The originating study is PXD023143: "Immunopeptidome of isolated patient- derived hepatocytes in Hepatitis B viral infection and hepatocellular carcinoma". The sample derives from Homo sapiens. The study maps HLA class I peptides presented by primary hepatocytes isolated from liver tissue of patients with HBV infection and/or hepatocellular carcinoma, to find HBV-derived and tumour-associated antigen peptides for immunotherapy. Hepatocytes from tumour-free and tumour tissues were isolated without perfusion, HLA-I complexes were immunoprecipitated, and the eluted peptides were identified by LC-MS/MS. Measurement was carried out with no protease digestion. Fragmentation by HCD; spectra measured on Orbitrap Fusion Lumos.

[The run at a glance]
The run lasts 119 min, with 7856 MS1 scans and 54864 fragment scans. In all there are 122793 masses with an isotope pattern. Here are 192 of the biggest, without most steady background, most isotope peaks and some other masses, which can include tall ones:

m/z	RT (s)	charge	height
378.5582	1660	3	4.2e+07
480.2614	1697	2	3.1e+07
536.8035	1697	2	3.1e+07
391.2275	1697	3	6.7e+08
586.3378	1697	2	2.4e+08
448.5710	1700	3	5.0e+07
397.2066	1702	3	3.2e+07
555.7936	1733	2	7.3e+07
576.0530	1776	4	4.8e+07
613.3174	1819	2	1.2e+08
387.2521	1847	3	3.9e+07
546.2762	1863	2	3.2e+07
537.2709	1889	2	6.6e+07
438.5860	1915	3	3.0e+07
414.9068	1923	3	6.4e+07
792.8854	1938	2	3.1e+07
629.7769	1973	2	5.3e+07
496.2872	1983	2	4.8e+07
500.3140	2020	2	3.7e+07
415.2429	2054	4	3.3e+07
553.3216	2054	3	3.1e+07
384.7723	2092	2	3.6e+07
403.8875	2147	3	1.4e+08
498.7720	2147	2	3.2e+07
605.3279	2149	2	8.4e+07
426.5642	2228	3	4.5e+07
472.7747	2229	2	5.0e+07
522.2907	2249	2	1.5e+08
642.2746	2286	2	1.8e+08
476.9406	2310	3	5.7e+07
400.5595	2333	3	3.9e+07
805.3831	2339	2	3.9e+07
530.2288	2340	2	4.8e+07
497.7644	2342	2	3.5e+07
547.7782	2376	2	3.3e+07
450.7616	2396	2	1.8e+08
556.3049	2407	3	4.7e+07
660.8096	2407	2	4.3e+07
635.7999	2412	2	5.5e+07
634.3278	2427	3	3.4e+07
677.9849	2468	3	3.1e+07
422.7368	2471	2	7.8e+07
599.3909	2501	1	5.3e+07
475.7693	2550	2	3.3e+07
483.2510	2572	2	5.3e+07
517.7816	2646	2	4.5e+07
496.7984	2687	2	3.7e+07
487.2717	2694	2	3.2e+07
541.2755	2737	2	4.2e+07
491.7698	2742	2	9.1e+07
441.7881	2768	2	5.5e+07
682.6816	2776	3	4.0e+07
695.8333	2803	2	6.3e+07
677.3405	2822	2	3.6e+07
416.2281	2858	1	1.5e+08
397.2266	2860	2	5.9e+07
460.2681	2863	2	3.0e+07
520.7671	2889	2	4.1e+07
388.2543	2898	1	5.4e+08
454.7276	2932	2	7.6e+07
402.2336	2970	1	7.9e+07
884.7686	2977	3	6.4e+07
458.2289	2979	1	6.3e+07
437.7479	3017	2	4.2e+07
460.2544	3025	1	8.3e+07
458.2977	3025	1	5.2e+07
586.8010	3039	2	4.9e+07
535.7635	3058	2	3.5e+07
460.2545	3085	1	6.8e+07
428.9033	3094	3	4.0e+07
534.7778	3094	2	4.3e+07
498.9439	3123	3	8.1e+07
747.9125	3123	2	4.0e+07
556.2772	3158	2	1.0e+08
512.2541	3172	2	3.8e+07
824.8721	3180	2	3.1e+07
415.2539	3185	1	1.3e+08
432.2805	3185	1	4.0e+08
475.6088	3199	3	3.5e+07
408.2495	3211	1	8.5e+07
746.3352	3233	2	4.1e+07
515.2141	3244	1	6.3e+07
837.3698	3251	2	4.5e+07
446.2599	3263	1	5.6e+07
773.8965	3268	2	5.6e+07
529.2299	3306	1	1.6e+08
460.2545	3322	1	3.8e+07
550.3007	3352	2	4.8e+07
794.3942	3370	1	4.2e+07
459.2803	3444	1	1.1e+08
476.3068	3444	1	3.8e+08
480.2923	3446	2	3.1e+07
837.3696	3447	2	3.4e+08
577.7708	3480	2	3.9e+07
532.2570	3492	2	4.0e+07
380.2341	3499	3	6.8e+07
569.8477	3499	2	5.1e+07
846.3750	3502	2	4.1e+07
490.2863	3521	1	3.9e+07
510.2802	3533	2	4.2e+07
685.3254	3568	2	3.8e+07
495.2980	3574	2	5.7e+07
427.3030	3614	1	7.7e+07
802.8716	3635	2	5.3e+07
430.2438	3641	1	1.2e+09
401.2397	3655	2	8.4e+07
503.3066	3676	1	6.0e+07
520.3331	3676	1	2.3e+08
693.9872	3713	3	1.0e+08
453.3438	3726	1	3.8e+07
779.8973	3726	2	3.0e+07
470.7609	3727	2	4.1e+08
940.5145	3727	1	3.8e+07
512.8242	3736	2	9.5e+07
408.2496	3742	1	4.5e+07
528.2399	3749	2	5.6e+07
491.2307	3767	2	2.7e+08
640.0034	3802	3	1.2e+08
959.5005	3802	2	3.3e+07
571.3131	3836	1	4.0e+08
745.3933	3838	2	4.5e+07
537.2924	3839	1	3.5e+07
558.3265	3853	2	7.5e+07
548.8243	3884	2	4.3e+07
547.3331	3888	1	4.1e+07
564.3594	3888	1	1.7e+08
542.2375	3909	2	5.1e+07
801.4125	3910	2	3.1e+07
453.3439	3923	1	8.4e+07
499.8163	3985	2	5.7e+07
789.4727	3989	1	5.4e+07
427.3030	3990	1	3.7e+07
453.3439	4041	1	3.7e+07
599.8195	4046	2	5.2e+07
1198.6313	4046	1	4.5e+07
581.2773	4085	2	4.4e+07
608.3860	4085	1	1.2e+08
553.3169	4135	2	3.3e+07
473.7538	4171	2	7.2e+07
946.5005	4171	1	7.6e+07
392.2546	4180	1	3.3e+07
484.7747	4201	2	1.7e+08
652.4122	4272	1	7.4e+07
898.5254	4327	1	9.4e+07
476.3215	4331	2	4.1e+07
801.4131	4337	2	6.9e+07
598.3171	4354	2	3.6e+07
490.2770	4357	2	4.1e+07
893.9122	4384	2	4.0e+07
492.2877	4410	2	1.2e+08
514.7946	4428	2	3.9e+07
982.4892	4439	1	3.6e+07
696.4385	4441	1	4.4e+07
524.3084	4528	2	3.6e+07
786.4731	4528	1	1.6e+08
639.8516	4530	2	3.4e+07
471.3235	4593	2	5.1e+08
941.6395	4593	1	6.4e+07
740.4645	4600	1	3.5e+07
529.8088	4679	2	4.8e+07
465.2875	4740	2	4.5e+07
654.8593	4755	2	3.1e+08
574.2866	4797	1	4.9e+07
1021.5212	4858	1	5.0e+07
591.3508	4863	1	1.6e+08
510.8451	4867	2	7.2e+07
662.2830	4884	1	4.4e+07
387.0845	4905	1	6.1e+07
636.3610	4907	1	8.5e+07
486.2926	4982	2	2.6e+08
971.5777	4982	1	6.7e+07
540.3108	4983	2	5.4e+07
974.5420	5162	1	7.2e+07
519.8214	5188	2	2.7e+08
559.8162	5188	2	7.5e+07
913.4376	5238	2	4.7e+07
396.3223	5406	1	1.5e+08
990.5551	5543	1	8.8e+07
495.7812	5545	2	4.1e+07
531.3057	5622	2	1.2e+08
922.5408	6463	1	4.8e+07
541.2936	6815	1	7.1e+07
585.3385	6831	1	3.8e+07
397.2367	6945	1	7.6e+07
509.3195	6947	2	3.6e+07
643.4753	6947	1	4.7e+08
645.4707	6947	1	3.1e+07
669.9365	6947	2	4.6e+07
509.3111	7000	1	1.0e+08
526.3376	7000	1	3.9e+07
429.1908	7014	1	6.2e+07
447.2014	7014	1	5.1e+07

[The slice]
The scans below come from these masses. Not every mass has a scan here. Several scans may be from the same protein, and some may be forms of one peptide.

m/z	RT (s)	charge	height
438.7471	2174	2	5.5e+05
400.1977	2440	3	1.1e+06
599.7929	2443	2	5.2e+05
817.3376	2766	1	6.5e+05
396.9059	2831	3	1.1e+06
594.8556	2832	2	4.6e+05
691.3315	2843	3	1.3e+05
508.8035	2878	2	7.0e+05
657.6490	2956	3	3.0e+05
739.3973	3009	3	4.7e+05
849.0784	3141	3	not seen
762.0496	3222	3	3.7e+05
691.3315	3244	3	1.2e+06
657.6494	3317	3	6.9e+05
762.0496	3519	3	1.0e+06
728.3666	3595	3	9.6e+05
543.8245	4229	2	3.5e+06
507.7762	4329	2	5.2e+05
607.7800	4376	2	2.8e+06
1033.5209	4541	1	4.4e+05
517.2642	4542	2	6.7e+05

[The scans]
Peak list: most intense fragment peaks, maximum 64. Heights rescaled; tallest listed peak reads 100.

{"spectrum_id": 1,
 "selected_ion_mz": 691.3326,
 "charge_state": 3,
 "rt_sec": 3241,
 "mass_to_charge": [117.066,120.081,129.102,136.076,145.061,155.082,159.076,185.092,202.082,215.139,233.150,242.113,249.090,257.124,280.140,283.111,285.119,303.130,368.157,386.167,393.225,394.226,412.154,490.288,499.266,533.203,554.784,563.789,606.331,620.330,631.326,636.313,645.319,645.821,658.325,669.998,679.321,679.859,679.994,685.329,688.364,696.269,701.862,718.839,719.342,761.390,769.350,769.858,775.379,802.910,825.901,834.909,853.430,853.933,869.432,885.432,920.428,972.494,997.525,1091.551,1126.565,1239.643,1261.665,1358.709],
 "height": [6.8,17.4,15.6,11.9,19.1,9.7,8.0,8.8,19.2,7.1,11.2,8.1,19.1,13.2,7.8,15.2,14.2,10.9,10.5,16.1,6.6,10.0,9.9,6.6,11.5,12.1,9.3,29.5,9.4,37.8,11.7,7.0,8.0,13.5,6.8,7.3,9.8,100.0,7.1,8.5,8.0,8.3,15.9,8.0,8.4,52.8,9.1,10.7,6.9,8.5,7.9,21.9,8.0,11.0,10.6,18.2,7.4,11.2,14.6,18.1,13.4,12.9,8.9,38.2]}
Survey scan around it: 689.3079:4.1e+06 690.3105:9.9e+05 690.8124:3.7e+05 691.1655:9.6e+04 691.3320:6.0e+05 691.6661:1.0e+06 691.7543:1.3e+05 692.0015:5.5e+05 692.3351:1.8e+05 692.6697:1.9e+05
Peak identities: y2 (233.150) | y4 (490.288) | y9 (1091.551) | y11 (1261.665) | y11++ (631.326) | y12 (1358.709) | y12++ (679.859) | y13++ (761.390) | y14++ (834.909) | y15++ (885.432) | b2 (145.061) | b3 (202.082) | b4 (303.130) | b17++ (920.428) | y2-H2O (215.139) | y14-CH4SO++ (802.910) | y14-H2O++ (825.901) | y15-CH4SO++ (853.430) | b4-H2O (285.119) | b5-H2O (386.167) | b6-H2O (533.203) | b7-H2O (696.269) | a2 (117.066) | p-CH4SO+++ (669.998) | p-H2O+++ (685.329) | internal-PG (155.082) | internal-GT (159.076) | internal-TM(+15.99) (249.090) | internal-TM(+15.99)Y (412.154) | imm Y (136.076) | y15-CH4SO++ isotope (853.933)
Call: SGGTTM(+15.99)YPGIADRMQKEIT 99%

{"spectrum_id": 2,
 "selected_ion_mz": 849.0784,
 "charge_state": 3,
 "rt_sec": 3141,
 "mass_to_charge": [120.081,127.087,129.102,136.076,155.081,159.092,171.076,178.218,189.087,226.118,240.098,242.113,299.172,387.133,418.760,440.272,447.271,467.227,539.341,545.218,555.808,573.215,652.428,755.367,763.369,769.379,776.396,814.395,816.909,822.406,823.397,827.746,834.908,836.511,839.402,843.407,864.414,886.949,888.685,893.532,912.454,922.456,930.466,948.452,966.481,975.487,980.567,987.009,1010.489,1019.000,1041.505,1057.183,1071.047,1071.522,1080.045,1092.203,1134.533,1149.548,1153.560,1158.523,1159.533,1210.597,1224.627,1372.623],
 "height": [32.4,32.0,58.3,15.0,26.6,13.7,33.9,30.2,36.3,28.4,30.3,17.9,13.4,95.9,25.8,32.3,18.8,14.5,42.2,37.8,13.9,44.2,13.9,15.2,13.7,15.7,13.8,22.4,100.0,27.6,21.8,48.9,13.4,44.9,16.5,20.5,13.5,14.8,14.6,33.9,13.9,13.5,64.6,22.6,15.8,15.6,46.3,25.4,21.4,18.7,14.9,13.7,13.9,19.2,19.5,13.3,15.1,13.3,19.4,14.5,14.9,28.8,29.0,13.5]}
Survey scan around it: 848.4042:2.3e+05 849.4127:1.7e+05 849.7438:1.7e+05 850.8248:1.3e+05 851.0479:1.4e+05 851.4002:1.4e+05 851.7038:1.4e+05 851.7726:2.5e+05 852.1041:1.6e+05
Peak identities: y3 (440.272) | y4 (539.341) | y5 (652.428) | y7 (836.511) | y7++ (418.760) | y8 (893.532) | y8++ (447.271) | y9 (980.567) | y11 (1224.627) | y15++ (886.949) | y16++ (930.466) | y17++ (987.009) | y18++ (1080.045) | y19++ (1153.560) | y19+++ (769.379) | b2 (240.098) | b3 (387.133) | b4 (573.215) | b9 (1158.523) | y1-H2O (129.102) | y14-NH3++ (814.395) | y18-H2O++ (1071.047) | y18-NH3++ (1071.522) | b11-CH4SO (1372.623) | a4 (545.218) | p-CH4SO+++ (827.746) | p-NH3+++ (843.407) | internal-GP-CO (127.087) | internal-GP (155.081) | internal-SGP (242.113) | imm Y (136.076) | imm W (159.092) | b9 isotope (1159.533)
Call: (-17.03)-QQM(+15.99)WISKQEYDESGPSIVHRK 99%

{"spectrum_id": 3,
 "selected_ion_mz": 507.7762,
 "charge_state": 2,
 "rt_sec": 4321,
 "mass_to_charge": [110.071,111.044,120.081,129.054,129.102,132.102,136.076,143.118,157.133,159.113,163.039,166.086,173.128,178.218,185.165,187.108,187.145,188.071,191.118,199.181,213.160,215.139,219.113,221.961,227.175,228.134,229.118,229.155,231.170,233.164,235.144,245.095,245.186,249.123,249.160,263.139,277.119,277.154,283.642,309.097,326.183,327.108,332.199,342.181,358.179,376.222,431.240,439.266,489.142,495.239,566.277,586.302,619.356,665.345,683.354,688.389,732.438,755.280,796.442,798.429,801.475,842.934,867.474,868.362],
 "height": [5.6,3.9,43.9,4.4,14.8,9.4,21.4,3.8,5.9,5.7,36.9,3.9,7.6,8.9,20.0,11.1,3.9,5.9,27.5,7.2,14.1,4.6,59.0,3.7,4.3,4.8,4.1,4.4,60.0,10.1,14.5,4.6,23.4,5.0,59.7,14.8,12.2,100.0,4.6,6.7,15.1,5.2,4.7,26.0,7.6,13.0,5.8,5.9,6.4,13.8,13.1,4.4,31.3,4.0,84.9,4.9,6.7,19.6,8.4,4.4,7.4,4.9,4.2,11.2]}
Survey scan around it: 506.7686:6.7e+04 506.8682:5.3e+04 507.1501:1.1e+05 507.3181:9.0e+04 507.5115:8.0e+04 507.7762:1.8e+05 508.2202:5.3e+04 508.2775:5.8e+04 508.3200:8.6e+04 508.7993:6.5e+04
Peak identities: y3 (326.183) | y4 (439.266) | y5 (586.302) | y6 (683.354) | y6++ (342.181) | y7 (796.442) | y8 (867.474) | b2 (219.113) | b3 (332.199) | y6-CH4SO (619.356) | y7-CH4SO (732.438) | a2 (191.118) | internal-IPM(+15.99) (358.179) | internal-PM(+15.99)IH (495.239) | internal-PM(+15.99)IHA (566.277) | imm H (110.071) | imm F (120.081)
Call: FAIPM(+15.99)IHAV 99%

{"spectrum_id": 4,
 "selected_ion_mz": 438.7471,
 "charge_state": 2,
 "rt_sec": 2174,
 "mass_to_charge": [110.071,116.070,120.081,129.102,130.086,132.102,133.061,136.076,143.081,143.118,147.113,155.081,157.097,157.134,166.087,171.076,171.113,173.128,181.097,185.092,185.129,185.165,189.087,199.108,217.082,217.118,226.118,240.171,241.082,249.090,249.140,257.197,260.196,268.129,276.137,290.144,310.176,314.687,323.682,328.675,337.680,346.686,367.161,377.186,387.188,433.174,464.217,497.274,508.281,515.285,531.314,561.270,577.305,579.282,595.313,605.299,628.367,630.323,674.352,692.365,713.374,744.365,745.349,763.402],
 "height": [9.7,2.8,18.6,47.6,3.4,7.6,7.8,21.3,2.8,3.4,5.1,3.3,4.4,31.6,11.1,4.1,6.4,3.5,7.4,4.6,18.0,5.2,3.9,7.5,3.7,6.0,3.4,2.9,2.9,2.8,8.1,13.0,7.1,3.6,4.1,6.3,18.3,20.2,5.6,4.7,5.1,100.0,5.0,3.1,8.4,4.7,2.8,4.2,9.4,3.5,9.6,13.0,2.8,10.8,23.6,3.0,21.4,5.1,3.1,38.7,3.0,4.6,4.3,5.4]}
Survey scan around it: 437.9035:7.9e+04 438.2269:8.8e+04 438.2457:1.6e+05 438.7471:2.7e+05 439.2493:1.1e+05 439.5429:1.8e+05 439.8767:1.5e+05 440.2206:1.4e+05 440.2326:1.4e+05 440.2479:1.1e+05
Peak identities: y1 (132.102) | y2 (260.196) | y4 (508.281) | y5 (595.313) | y6 (692.365) | y6++ (346.686) | y7 (763.402) | b2 (185.129) | y5-CH4SO (531.314) | y5-H2O (577.305) | y6-CH4SO (628.367) | y6-H2O (674.352) | y6-CH4SO++ (314.687) | y6-H2O++ (337.680) | a2 (157.134) | internal-TM(+15.99)K (377.186) | internal-PSTM(+15.99) (433.174) | internal-STM(+15.99)K (464.217) | internal-PSTM(+15.99)K (561.270)
Call: LAPSTM(+15.99)KI 98%

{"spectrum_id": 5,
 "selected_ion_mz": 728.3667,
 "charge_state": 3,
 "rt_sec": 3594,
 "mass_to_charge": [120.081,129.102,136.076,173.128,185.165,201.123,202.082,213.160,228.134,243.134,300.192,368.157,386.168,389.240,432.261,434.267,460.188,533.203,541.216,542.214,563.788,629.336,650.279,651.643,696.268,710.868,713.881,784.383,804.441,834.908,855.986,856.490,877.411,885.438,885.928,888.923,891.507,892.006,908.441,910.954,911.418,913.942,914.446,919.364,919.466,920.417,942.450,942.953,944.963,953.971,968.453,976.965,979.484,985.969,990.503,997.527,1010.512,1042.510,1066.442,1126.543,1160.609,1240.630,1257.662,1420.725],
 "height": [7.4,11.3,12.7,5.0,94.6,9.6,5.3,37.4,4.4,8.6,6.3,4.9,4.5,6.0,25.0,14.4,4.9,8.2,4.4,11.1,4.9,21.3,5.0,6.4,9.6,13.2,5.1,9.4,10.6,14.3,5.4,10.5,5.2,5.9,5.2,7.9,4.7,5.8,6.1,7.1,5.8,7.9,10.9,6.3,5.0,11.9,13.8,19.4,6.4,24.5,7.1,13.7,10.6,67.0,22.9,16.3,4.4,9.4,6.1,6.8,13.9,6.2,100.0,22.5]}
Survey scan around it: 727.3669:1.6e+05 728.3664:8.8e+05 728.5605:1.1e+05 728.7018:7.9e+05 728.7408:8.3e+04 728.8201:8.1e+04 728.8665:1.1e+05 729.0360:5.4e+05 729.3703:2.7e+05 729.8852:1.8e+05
Peak identities: y3 (389.240) | y6 (804.441) | y7 (919.466) | y8 (990.503) | y10 (1160.609) | y11 (1257.662) | y11++ (629.336) | y12 (1420.725) | y12++ (710.868) | y13++ (784.383) | y14++ (834.908) | y15++ (885.438) | y16++ (913.942) | y17++ (942.450) | y18++ (985.969) | y19++ (1042.510) | b2 (213.160) | b3 (300.192) | y2-H2O (243.134) | y11-NH3 (1240.630) | y18-CH4SO++ (953.971) | y18-H2O++ (976.965) | y19-CH4SO++ (1010.512) | b17-H2O++ (888.923) | a2 (185.165) | internal-LS-CO (173.128) | internal-LS (201.123) | internal-SGG (202.082) | imm Y (136.076) | y16++ isotope (914.446) | y17++ isotope (942.953)
Call: VLSGGTTM(+15.99)YPGIADRMQKEI 99%

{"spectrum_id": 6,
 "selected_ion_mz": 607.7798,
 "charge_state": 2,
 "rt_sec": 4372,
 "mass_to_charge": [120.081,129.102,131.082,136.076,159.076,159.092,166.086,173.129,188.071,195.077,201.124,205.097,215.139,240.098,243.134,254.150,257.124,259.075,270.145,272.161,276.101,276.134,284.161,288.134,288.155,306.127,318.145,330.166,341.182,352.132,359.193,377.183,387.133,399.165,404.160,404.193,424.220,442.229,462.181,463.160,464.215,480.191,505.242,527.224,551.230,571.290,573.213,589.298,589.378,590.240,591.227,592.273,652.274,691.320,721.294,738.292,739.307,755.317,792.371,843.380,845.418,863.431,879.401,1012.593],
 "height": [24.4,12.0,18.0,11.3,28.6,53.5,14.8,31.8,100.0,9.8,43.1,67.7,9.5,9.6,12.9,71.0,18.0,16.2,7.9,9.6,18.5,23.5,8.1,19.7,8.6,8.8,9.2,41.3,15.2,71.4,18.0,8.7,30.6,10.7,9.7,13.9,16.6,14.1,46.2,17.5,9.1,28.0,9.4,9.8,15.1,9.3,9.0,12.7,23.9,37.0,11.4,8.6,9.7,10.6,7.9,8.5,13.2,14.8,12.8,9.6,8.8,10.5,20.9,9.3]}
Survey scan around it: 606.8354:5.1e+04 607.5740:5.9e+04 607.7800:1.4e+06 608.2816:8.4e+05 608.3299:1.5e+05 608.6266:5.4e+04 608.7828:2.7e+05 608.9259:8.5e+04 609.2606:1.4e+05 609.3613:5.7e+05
Peak identities: y1 (205.097) | y2 (352.132) | y3 (480.191) | y5 (755.317) | b2 (159.076) | b3 (272.161) | b4 (359.193) | b8 (863.431) | y2-CH4SO (288.134) | y3-H2O (462.181) | y3-NH3 (463.160) | y4-H2O (590.240) | y4-NH3 (591.227) | y5-CH4SO (691.320) | y5-NH3 (738.292) | y6-CH4SO (792.371) | y7-CH4SO (879.401) | b3-H2O (254.150) | b4-H2O (341.182) | b5-H2O (442.229) | b6-H2O (589.298) | b8-H2O (845.418) | a2 (131.082) | internal-SLS-H2O (270.145) | internal-SLS (288.155) | internal-TFQ (377.183) | internal-QQM(+15.99) (404.160) | internal-FQQ (404.193) | internal-STFQ (464.215) | internal-TFQQ (505.242) | internal-FQQM(+15.99) (551.230) | imm F (120.081) | imm W (159.092)
Call: ASLSTFQQM(+15.99)W 99%

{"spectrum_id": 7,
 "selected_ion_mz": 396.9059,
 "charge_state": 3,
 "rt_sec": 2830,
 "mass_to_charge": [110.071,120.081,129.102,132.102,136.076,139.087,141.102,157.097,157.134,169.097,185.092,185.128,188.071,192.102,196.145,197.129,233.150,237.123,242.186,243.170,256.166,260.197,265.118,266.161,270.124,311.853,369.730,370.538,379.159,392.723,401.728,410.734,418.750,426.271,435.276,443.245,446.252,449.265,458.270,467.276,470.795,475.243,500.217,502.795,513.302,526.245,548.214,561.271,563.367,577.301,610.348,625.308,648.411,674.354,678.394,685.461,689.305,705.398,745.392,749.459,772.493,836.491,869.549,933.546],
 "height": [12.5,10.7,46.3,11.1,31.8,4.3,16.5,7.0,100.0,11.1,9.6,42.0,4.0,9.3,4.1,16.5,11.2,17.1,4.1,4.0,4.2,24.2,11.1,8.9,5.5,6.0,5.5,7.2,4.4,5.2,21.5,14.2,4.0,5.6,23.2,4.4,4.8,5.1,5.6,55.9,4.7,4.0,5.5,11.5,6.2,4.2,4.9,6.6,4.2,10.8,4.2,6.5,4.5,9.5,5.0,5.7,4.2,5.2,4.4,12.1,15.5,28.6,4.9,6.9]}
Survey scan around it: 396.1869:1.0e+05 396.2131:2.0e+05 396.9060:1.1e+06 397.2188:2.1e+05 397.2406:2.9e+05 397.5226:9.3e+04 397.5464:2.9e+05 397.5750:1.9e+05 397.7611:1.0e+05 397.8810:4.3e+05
Compared with scan 4, this peptide measures about 312.22 Da heavier. Recurring here: scan 4's y1 and y2. Moved by the same mass, divided by the ion's charge: that scan's y6++ to 502.795 (y9++ here).
Peak identities: y1 (132.102) | y2 (260.197) | y5 (648.411) | y6 (749.459) | y7 (836.491) | y7++ (418.750) | y8 (933.546) | y8++ (467.276) | y8+++ (311.853) | y9++ (502.795) | b2 (185.128) | b3 (256.166) | y2-H2O (242.186) | y2-NH3 (243.170) | y6-CH4SO (685.461) | y7-CH4SO (772.493) | y8-CH4SO (869.549) | y8-CH4SO++ (435.276) | y8-H2O++ (458.270) | y9-CH4SO++ (470.795) | a2 (157.134) | internal-AP-CO (141.102) | internal-PS-CO (157.097) | internal-AP (169.097) | internal-PS (185.092) | internal-PSTM(+15.99)K (561.271) | internal-PSTM(+15.99)KI (674.354)
Call: ALAPSTM(+15.99)KIKI 99%

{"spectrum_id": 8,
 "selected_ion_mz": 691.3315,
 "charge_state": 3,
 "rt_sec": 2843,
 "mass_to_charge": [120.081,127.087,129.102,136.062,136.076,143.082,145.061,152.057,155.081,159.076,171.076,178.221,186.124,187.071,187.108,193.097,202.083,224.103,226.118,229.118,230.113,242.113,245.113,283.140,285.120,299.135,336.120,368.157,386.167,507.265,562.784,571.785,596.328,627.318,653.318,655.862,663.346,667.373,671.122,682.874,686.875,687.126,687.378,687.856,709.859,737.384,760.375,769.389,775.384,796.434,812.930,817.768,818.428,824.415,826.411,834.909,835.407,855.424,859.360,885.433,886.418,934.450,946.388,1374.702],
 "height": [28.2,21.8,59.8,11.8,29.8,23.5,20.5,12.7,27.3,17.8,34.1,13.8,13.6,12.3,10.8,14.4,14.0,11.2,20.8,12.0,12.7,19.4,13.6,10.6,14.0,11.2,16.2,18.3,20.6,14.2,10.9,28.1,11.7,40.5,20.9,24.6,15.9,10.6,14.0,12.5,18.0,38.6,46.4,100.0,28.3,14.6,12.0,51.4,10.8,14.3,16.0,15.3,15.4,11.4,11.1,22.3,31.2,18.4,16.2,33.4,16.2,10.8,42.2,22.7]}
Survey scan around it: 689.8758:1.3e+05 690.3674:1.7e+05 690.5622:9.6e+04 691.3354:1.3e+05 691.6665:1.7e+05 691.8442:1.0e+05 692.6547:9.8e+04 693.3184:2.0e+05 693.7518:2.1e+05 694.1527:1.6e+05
The same precursor as scan 1, but 7 min earlier. A modification may sit on another residue here, which would move the fragments between the two sites. Recurring here: scan 1's b2, b3, y14++ and y15++.
Peak identities: y12 (1374.702) | y12++ (687.856) | y13++ (769.389) | y14++ (834.909) | y15++ (885.433) | b2 (145.061) | b3 (202.083) | y12-CH4SO++ (655.862) | y13-CH4SO++ (737.384) | b4-H2O (285.120) | b5-H2O (386.167) | imm Y (136.076) | y14++ isotope (835.407)
Call: SGGTTMYPGIADRM(+15.99)QKEIT 90%

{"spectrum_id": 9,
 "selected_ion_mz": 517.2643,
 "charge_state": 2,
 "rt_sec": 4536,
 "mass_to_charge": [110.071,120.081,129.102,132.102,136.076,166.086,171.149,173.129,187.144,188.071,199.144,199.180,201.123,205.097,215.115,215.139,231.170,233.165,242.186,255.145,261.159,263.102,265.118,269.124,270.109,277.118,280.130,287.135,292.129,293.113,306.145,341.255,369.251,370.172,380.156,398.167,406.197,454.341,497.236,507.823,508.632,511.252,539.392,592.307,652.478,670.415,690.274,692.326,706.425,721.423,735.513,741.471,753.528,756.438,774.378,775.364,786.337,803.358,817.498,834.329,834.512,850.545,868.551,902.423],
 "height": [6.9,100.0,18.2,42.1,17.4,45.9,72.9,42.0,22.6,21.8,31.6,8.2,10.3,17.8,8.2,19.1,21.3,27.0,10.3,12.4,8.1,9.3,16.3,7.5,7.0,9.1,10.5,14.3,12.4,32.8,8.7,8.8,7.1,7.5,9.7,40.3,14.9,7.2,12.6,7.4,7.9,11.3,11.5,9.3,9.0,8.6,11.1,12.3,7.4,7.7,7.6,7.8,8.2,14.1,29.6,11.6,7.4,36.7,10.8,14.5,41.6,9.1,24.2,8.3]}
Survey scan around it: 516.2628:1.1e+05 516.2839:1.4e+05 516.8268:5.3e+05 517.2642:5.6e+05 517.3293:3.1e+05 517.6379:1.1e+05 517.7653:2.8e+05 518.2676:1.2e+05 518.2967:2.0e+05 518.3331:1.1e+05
Peak identities: y1 (132.102) | y2 (231.170) | b2 (293.113) | b3 (406.197) | b7 (803.358) | b8 (902.423) | b7-NH3 (786.337) | a2 (265.118) | a7 (775.364) | imm Y (136.076)
Call: YELPDGQVI 98%

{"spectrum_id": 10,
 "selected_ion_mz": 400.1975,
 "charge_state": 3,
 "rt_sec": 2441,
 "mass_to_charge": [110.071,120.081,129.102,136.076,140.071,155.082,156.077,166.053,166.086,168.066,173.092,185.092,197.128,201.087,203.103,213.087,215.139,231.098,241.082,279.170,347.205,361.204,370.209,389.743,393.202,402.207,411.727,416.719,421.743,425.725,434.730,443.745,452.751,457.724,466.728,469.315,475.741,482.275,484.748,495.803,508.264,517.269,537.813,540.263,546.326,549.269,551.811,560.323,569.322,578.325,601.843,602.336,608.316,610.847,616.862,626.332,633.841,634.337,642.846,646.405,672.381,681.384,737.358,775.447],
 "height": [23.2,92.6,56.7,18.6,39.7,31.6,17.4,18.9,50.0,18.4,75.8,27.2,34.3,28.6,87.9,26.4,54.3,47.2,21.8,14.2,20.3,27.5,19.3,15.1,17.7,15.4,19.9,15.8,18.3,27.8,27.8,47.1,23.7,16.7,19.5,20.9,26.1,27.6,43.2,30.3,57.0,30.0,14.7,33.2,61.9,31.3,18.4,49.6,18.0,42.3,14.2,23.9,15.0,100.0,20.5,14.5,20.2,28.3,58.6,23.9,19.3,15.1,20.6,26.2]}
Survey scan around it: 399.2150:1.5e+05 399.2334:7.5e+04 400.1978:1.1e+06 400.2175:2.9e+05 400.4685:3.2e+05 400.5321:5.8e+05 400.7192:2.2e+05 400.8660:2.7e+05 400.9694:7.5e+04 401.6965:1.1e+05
Peak identities: y1 (166.086) | y2 (279.170) | y7++ (484.748) | y8++ (549.269) | b2 (231.098) | y5-CH4SO (646.405) | y6-CH4SO (775.447) | y7-CH4SO++ (452.751) | y7-H2O++ (475.741) | y8-CH4SO++ (517.269) | y8-H2O++ (540.263) | b2-H2O (213.087) | a2 (203.103) | imm F (120.081)
Call: TEEEM(+15.99)RKLF 95%

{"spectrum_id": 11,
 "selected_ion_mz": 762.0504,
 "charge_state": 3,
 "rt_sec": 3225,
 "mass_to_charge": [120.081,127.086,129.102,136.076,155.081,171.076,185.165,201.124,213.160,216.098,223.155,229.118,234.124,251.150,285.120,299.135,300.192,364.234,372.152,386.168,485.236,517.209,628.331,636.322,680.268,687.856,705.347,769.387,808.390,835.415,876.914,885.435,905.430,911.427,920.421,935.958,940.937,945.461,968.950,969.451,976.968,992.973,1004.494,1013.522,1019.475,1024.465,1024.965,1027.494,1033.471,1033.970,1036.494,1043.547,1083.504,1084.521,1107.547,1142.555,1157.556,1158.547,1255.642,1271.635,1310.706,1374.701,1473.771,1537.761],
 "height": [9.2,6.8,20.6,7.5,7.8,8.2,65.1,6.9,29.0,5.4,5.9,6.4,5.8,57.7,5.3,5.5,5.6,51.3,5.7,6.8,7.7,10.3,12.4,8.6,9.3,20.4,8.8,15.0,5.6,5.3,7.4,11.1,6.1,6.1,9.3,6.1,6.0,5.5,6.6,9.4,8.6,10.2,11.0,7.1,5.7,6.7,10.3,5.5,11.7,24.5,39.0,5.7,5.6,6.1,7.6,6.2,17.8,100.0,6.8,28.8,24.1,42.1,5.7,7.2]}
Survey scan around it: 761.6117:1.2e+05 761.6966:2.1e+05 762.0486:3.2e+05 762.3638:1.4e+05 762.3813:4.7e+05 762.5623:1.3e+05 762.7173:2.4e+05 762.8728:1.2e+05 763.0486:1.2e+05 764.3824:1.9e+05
Compared with scan 5, this peptide measures about 101.05 Da heavier. Shared peaks include scan 5's b2 and b3. Shifted by that mass, divided by the ion's charge: that scan's y14++ to 885.435 (y15++ here), y15++ to 935.958 (y16++ here), y17++ to 992.973 (y18++ here).
Peak identities: y9 (1107.547) | y12 (1374.701) | y12++ (687.856) | y13 (1537.761) | y13++ (769.387) | y15++ (885.435) | y16++ (935.958) | y18++ (992.973) | b2 (213.160) | b3 (300.192) | y8-NH3 (1019.475) | y9-CH4SO (1043.547) | y12-CH4SO (1310.706) | y13-CH4SO (1473.771) | y15-NH3++ (876.914) | y19-H2O++ (1027.494) | y20-NH3++ (1084.521) | a2 (185.165) | internal-GGT (216.098) | imm Y (136.076)
Call: VLSGGTTMYPGIADRM(+15.99)QKEIT 90%

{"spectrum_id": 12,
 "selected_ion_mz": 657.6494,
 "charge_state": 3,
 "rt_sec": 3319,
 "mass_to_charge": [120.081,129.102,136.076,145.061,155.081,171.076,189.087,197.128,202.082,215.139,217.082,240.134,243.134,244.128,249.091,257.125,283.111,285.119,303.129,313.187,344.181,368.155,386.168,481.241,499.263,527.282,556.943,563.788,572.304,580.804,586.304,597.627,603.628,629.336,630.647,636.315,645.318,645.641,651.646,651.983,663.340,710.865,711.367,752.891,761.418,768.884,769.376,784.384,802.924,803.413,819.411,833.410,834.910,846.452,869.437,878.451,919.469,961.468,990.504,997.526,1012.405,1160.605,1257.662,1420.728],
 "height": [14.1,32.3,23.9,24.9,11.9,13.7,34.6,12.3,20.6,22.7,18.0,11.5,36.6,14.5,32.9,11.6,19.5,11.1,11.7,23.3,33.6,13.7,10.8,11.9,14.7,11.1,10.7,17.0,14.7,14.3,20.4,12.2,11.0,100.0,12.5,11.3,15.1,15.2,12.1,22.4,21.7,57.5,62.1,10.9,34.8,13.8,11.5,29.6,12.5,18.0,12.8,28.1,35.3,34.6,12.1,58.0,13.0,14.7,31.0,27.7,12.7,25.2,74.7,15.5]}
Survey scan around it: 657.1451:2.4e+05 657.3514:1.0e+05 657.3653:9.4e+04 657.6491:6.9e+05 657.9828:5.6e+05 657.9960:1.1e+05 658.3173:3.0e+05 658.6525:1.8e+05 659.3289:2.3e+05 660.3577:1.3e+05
Against scan 8, the neutral mass is about 101.05 Da lighter. Recurring here: scan 8's b2 and b3. Moved by the same mass, divided by the ion's charge: scan 8's y14++ to 784.384 (y13++ here), y15++ to 834.910 (y14++ here).
Peak identities: y7 (919.469) | y8 (990.504) | y10 (1160.605) | y10++ (580.804) | y11 (1257.662) | y11++ (629.336) | y12 (1420.728) | y12++ (710.865) | y13++ (784.384) | y14++ (834.910) | b2 (145.061) | b3 (202.082) | b4 (303.129) | y2-H2O (243.134) | b4-H2O (285.119) | b5-H2O (386.168) | p-CH4SO+++ (636.315) | p-H2O+++ (651.646) | internal-PG (155.081) | internal-TM(+15.99) (249.091) | imm Y (136.076) | p-H2O+++ isotope (651.983) | y12++ isotope (711.367)
Call: SGGTTM(+15.99)YPGIADRMQKEI 99%

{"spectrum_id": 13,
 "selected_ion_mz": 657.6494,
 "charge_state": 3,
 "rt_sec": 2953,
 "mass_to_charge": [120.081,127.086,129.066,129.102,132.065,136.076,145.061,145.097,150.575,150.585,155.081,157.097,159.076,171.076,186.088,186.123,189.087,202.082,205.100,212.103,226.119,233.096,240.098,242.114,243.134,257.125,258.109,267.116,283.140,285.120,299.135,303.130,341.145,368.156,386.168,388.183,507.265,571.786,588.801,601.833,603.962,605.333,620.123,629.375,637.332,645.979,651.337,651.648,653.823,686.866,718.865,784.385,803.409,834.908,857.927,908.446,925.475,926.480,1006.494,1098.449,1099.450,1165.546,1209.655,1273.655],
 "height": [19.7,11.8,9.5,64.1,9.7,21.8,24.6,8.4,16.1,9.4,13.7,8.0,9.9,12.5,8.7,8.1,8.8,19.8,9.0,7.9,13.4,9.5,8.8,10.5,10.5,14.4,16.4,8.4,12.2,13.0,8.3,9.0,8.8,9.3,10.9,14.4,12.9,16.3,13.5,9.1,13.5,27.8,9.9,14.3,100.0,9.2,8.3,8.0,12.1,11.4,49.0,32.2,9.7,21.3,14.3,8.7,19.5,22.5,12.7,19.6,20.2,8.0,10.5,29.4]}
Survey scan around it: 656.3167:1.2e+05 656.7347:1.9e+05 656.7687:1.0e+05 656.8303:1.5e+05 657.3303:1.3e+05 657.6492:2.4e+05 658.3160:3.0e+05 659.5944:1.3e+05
Same precursor as scan 12, but 6 min earlier. A modification may sit on another residue here, which would move the fragments between the two sites. Shared peaks include scan 12's b2, b3, b4, y13++ and y14++.
Peak identities: y8 (1006.494) | y10++ (588.801) | y11 (1273.655) | y11++ (637.332) | y12++ (718.865) | y13++ (784.385) | y14++ (834.908) | b2 (145.061) | b3 (202.082) | b4 (303.130) | y2-H2O (243.134) | y6-NH3 (803.409) | y11-CH4SO (1209.655) | y11-CH4SO++ (605.333) | y12-CH4SO++ (686.866) | b4-H2O (285.120) | b5-H2O (386.168) | p-H2O+++ (651.648) | imm Y (136.076)
Call: SGGTTMYPGIADRM(+15.99)QKEI 90%

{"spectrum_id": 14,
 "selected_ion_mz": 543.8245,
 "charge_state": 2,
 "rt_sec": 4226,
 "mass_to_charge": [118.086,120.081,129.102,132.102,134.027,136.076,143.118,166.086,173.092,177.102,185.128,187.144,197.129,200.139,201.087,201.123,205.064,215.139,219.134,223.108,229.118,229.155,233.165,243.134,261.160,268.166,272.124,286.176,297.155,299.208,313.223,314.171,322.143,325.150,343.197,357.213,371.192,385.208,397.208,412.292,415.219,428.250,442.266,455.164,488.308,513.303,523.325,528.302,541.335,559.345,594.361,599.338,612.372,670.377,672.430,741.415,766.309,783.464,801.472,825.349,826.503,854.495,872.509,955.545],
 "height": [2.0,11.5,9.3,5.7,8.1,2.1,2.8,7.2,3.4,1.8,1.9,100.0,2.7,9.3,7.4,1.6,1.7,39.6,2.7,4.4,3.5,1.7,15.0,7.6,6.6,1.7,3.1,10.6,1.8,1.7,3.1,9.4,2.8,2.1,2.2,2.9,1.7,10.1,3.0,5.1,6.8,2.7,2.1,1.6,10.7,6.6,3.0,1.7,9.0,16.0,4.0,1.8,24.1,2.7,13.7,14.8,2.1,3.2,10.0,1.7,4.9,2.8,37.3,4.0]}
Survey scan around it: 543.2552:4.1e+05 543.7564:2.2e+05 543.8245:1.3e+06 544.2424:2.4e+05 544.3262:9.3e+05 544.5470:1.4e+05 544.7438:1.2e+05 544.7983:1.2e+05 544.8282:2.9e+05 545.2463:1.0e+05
Peak identities: y1 (132.102) | y4 (488.308) | y5 (559.345) | y6 (672.430) | y7 (801.472) | y8 (872.509) | b2 (215.139) | b3 (286.176) | b4 (415.219) | b5 (528.302) | b6 (599.338) | b8 (826.503) | b9 (955.545) | y2-H2O (243.134) | y5-H2O (541.335) | y7-H2O (783.464) | y8-H2O (854.495) | b2-H2O (197.129) | b3-H2O (268.166) | b4-H2O (397.208) | a2 (187.144) | internal-AE-CO (173.092) | internal-LA (185.128) | internal-AK (200.139) | internal-AE (201.087) | internal-VE-CO (201.123) | internal-VE (229.118) | internal-AKV (299.208) | internal-IAK (313.223) | internal-LAE (314.171) | internal-KVE (357.213) | internal-AEIA (385.208) | internal-IAKV (412.292) | internal-AKVE (428.250) | internal-EIAK (442.266)
Call: TLAEIAKVEL 99%

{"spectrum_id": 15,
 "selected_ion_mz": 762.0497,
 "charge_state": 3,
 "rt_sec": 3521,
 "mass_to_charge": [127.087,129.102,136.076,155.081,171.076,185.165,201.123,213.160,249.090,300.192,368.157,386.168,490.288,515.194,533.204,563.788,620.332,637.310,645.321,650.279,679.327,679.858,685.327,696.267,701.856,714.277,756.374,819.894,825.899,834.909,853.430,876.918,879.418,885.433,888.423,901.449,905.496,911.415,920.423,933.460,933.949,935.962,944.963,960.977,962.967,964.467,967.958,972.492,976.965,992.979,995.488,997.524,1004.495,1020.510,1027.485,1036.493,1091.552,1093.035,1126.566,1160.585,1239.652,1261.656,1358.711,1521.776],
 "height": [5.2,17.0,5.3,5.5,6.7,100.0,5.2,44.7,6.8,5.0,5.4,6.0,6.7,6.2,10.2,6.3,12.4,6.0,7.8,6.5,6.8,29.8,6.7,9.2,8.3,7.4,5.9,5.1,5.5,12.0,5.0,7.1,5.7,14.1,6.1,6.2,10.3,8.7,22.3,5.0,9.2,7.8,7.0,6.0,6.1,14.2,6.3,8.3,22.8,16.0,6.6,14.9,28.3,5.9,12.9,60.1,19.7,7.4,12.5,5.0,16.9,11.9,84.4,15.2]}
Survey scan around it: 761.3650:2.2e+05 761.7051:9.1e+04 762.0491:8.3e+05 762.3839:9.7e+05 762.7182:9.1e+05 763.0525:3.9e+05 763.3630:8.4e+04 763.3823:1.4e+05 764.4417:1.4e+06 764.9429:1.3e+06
Same precursor as scan 11, but 5 min later. A modification may sit on another residue here, which would move the fragments between the two sites. The peaks in common include scan 11's b2, b3, y15++, y16++ and y18++.
Peak identities: y4 (490.288) | y7 (905.496) | y8 (1020.510) | y9 (1091.552) | y11 (1261.656) | y12 (1358.711) | y12++ (679.858) | y13 (1521.776) | y14++ (834.909) | y15++ (885.433) | y16++ (935.962) | y17++ (964.467) | y18++ (992.979) | y19++ (1036.493) | y20++ (1093.035) | b2 (213.160) | b3 (300.192) | y14-H2O++ (825.899) | y15-CH4SO++ (853.430) | y15-NH3++ (876.918) | y18-CH4SO++ (960.977) | y19-CH4SO++ (1004.495) | y19-H2O++ (1027.485) | a2 (185.165) | p-NH3+++ (756.374) | internal-PG-CO (127.087) | internal-PG (155.081) | internal-LS (201.123) | internal-TM(+15.99) (249.090) | imm Y (136.076)
Call: VLSGGTTM(+15.99)YPGIADRMQKEIT 99%

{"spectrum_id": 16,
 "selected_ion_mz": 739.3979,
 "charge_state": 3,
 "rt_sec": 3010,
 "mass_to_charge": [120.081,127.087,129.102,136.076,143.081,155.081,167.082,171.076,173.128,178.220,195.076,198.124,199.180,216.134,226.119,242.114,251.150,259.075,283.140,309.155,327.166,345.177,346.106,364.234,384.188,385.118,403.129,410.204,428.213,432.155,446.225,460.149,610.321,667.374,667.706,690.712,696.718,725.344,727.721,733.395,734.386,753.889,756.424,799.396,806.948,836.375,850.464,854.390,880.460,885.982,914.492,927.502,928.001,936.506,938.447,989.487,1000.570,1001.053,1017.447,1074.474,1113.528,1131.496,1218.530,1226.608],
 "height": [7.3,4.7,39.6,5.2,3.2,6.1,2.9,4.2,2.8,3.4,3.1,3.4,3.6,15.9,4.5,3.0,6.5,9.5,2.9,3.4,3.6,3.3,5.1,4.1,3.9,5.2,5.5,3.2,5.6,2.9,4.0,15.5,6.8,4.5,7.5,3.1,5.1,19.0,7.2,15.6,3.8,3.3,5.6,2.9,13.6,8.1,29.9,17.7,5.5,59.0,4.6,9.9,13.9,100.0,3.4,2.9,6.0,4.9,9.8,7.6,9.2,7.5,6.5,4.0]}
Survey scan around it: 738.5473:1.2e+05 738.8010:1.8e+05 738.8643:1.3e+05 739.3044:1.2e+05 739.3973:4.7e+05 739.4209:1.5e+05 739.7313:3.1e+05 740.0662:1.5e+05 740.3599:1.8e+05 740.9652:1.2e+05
Peak identities: y13++ (756.424) | y14++ (806.948) | y15++ (850.464) | y16++ (885.982) | y17++ (936.506) | y18+++ (667.374) | b3 (345.177) | b4 (446.225) | y17-H2O++ (927.502) | y17-NH3++ (928.001) | b3-H2O (327.166) | b4-H2O (428.213) | p-H2O+++ (733.395) | internal-SK-H2O (198.124) | internal-SK (216.134) | y18+++ isotope (667.706)
Call: (+42.01)-SSKTASTNNIAQARRTVQQL 90%

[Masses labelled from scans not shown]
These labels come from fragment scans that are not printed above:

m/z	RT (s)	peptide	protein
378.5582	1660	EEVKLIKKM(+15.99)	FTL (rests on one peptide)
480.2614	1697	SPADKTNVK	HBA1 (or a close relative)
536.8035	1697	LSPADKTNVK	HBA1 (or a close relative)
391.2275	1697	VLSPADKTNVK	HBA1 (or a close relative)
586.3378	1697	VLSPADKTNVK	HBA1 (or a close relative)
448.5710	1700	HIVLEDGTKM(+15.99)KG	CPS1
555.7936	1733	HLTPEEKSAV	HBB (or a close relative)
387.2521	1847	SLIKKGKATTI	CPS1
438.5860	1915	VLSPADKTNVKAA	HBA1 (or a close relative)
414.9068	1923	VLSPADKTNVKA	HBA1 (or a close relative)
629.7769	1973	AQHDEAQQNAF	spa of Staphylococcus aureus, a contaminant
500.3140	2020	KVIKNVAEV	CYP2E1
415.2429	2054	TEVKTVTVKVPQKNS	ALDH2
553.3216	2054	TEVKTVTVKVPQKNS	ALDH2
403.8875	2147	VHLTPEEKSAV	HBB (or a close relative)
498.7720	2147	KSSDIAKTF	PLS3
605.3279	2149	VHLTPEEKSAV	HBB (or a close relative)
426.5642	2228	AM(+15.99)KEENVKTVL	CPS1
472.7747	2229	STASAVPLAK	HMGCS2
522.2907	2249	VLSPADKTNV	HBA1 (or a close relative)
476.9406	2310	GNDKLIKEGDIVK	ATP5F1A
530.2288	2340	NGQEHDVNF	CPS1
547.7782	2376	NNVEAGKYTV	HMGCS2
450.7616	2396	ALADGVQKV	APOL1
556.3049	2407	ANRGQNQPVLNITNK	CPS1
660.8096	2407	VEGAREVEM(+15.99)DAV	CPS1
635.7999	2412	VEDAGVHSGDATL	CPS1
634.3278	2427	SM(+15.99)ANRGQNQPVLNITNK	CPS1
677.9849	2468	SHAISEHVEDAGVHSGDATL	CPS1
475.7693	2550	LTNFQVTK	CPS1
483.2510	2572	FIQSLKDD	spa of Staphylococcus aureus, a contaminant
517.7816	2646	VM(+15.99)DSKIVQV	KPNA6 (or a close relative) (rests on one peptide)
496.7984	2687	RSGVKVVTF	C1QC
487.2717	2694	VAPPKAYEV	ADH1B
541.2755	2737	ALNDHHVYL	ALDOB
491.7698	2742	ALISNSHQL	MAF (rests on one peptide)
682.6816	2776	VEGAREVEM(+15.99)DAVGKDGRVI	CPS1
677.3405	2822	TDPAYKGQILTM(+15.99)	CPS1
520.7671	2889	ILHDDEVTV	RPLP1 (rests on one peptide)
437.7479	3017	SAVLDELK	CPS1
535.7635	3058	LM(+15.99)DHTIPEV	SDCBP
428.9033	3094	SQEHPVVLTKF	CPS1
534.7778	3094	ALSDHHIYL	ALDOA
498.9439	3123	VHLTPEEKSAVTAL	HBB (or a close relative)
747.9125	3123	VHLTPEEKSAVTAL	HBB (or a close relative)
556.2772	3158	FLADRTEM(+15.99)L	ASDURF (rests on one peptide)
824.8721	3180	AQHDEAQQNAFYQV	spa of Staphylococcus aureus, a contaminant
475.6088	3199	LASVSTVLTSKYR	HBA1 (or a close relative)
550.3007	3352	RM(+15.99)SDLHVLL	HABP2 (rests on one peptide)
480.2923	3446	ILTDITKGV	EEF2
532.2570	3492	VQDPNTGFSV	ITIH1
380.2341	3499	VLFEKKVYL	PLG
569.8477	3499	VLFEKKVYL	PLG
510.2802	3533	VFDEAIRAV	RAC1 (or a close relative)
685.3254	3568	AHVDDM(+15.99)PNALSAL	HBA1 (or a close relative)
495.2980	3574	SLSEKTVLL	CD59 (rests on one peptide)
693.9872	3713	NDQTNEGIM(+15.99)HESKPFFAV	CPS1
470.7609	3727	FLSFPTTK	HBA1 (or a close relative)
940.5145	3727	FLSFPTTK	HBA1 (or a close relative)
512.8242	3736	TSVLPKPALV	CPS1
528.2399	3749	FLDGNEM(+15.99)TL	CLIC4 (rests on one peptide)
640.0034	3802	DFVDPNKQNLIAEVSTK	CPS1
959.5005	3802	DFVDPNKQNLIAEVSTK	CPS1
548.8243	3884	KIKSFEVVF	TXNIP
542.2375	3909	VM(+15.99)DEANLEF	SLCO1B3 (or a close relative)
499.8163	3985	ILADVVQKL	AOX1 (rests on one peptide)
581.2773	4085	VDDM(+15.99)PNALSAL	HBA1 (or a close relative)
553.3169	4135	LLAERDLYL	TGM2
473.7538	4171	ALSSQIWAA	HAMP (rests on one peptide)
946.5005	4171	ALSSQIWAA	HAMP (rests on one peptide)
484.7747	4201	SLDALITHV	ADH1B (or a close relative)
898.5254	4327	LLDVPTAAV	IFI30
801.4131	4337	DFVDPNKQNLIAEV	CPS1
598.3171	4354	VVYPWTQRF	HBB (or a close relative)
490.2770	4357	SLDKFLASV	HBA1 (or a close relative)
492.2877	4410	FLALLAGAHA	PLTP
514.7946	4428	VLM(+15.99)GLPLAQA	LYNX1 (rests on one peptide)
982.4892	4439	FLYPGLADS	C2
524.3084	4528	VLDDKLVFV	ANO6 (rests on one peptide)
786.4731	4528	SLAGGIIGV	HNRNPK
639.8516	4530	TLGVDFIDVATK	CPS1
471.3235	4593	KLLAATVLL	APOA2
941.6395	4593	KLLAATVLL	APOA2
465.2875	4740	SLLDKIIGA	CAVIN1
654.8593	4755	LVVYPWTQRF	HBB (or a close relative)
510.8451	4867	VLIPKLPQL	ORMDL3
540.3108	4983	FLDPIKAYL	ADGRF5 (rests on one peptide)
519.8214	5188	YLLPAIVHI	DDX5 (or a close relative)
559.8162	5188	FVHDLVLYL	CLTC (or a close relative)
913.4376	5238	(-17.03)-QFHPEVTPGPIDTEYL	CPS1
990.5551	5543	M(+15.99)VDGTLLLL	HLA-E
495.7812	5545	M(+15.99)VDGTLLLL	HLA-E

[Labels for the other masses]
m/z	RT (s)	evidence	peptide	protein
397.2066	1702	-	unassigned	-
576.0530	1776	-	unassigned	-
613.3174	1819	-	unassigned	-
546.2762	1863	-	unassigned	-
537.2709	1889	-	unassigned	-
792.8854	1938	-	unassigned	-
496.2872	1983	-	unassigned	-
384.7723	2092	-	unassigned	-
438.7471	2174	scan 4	LAPSTM(+15.99)KI	ACTG1 (or a close relative)
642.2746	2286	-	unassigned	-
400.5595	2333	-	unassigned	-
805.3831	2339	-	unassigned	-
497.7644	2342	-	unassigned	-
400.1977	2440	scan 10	TEEEM(+15.99)RKLF	NONO
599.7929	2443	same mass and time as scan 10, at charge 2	TEEEM(+15.99)RKLF	NONO
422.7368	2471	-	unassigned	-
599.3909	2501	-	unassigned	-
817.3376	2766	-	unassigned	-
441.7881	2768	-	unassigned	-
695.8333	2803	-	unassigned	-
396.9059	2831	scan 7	ALAPSTM(+15.99)KIKI	ACTG1 (or a close relative)
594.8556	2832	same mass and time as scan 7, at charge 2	ALAPSTM(+15.99)KIKI	ACTG1 (or a close relative)
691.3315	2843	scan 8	SGGTTMYPGIADRM(+15.99)QKEIT	ACTG1 (or a close relative)
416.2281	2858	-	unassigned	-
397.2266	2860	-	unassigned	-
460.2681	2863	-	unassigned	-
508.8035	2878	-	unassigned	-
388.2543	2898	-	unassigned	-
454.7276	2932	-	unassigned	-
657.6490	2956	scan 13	SGGTTMYPGIADRM(+15.99)QKEI	ACTG1 (or a close relative)
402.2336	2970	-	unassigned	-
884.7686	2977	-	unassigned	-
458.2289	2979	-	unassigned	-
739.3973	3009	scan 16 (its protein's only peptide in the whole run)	(+42.01)-SSKTASTNNIAQARRTVQQL	GNG12 (rests on one peptide)
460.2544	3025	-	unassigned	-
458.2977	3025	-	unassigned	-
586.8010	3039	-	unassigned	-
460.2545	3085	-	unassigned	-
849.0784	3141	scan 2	(-17.03)-QQM(+15.99)WISKQEYDESGPSIVHRK	ACTG1 (or a close relative)
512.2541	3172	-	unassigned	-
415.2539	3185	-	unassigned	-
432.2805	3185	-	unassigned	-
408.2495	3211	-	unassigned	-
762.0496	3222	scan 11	VLSGGTTMYPGIADRM(+15.99)QKEIT	ACTG1 (or a close relative)
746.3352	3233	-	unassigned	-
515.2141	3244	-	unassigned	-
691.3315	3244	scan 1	SGGTTM(+15.99)YPGIADRMQKEIT	ACTG1 (or a close relative)
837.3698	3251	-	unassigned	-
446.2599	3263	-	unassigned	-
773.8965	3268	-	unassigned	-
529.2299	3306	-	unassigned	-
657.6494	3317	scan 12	SGGTTM(+15.99)YPGIADRMQKEI	ACTG1 (or a close relative)
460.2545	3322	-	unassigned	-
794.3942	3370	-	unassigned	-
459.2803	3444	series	probably a PEG-type polymer or detergent, one of a series with steps of C2H4O	-
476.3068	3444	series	probably a PEG-type polymer or detergent, one of a series with steps of C2H4O	-
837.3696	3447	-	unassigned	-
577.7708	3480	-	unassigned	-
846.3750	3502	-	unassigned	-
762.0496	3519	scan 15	VLSGGTTM(+15.99)YPGIADRMQKEIT	ACTG1 (or a close relative)
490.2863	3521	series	probably a PEG-type polymer or detergent, one of a series with steps of C2H4O	-
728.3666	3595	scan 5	VLSGGTTM(+15.99)YPGIADRMQKEI	ACTG1 (or a close relative)
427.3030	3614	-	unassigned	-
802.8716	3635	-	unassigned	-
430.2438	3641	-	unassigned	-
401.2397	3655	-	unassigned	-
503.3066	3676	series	probably a PEG-type polymer or detergent, one of a series with steps of C2H4O	-
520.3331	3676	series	probably a PEG-type polymer or detergent, one of a series with steps of C2H4O	-
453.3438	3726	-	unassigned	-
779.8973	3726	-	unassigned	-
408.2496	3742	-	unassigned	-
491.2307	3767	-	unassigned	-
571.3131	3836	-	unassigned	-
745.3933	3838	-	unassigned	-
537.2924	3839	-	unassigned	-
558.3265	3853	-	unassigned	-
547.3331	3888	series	probably a PEG-type polymer or detergent, one of a series with steps of C2H4O	-
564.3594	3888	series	probably a PEG-type polymer or detergent, one of a series with steps of C2H4O	-
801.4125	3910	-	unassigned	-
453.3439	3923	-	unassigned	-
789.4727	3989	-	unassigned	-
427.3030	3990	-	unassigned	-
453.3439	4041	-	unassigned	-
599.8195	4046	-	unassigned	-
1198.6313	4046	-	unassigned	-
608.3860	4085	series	probably a PEG-type polymer or detergent, one of a series with steps of C2H4O	-
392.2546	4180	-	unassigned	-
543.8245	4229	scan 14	TLAEIAKVEL	NONO
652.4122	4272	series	probably a PEG-type polymer or detergent, one of a series with steps of C2H4O	-
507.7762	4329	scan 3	FAIPM(+15.99)IHAV	DDX24
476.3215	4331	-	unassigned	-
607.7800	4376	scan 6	ASLSTFQQM(+15.99)W	ACTG1 (or a close relative)
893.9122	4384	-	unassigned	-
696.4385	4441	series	probably a PEG-type polymer or detergent, one of a series with steps of C2H4O	-
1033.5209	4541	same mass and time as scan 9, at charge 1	YELPDGQVI	ACTG1 (or a close relative)
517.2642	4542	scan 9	YELPDGQVI	ACTG1 (or a close relative)
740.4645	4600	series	probably a PEG-type polymer or detergent, one of a series with steps of C2H4O	-
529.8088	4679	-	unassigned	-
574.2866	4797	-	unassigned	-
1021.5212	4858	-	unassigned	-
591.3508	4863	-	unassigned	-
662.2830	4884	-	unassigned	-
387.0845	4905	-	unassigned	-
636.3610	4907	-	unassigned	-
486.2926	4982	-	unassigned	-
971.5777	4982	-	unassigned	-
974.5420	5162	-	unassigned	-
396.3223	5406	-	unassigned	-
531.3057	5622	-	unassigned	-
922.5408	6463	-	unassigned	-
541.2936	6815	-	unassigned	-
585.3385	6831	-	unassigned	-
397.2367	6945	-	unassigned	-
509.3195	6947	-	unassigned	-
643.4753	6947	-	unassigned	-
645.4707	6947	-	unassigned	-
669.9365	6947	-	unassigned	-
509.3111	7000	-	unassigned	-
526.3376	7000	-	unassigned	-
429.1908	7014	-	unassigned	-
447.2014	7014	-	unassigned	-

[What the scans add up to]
- Scans 1, 2, 4, 5, 6, 7, 8, 9, 11, 12, 13 and 15: 9 peptides of Actin, cytoplasmic 2 (ACTG1, P63261). These scans cover residues 240-248, 298-329 and 347-373 of its 375 residues. Each could also come from a close relative.
- Scans 10 and 14: 2 peptides of Non-POU domain-containing octamer-binding protein (NONO, Q15233). These scans cover residues 86-94 and 120-129 of its 471 residues.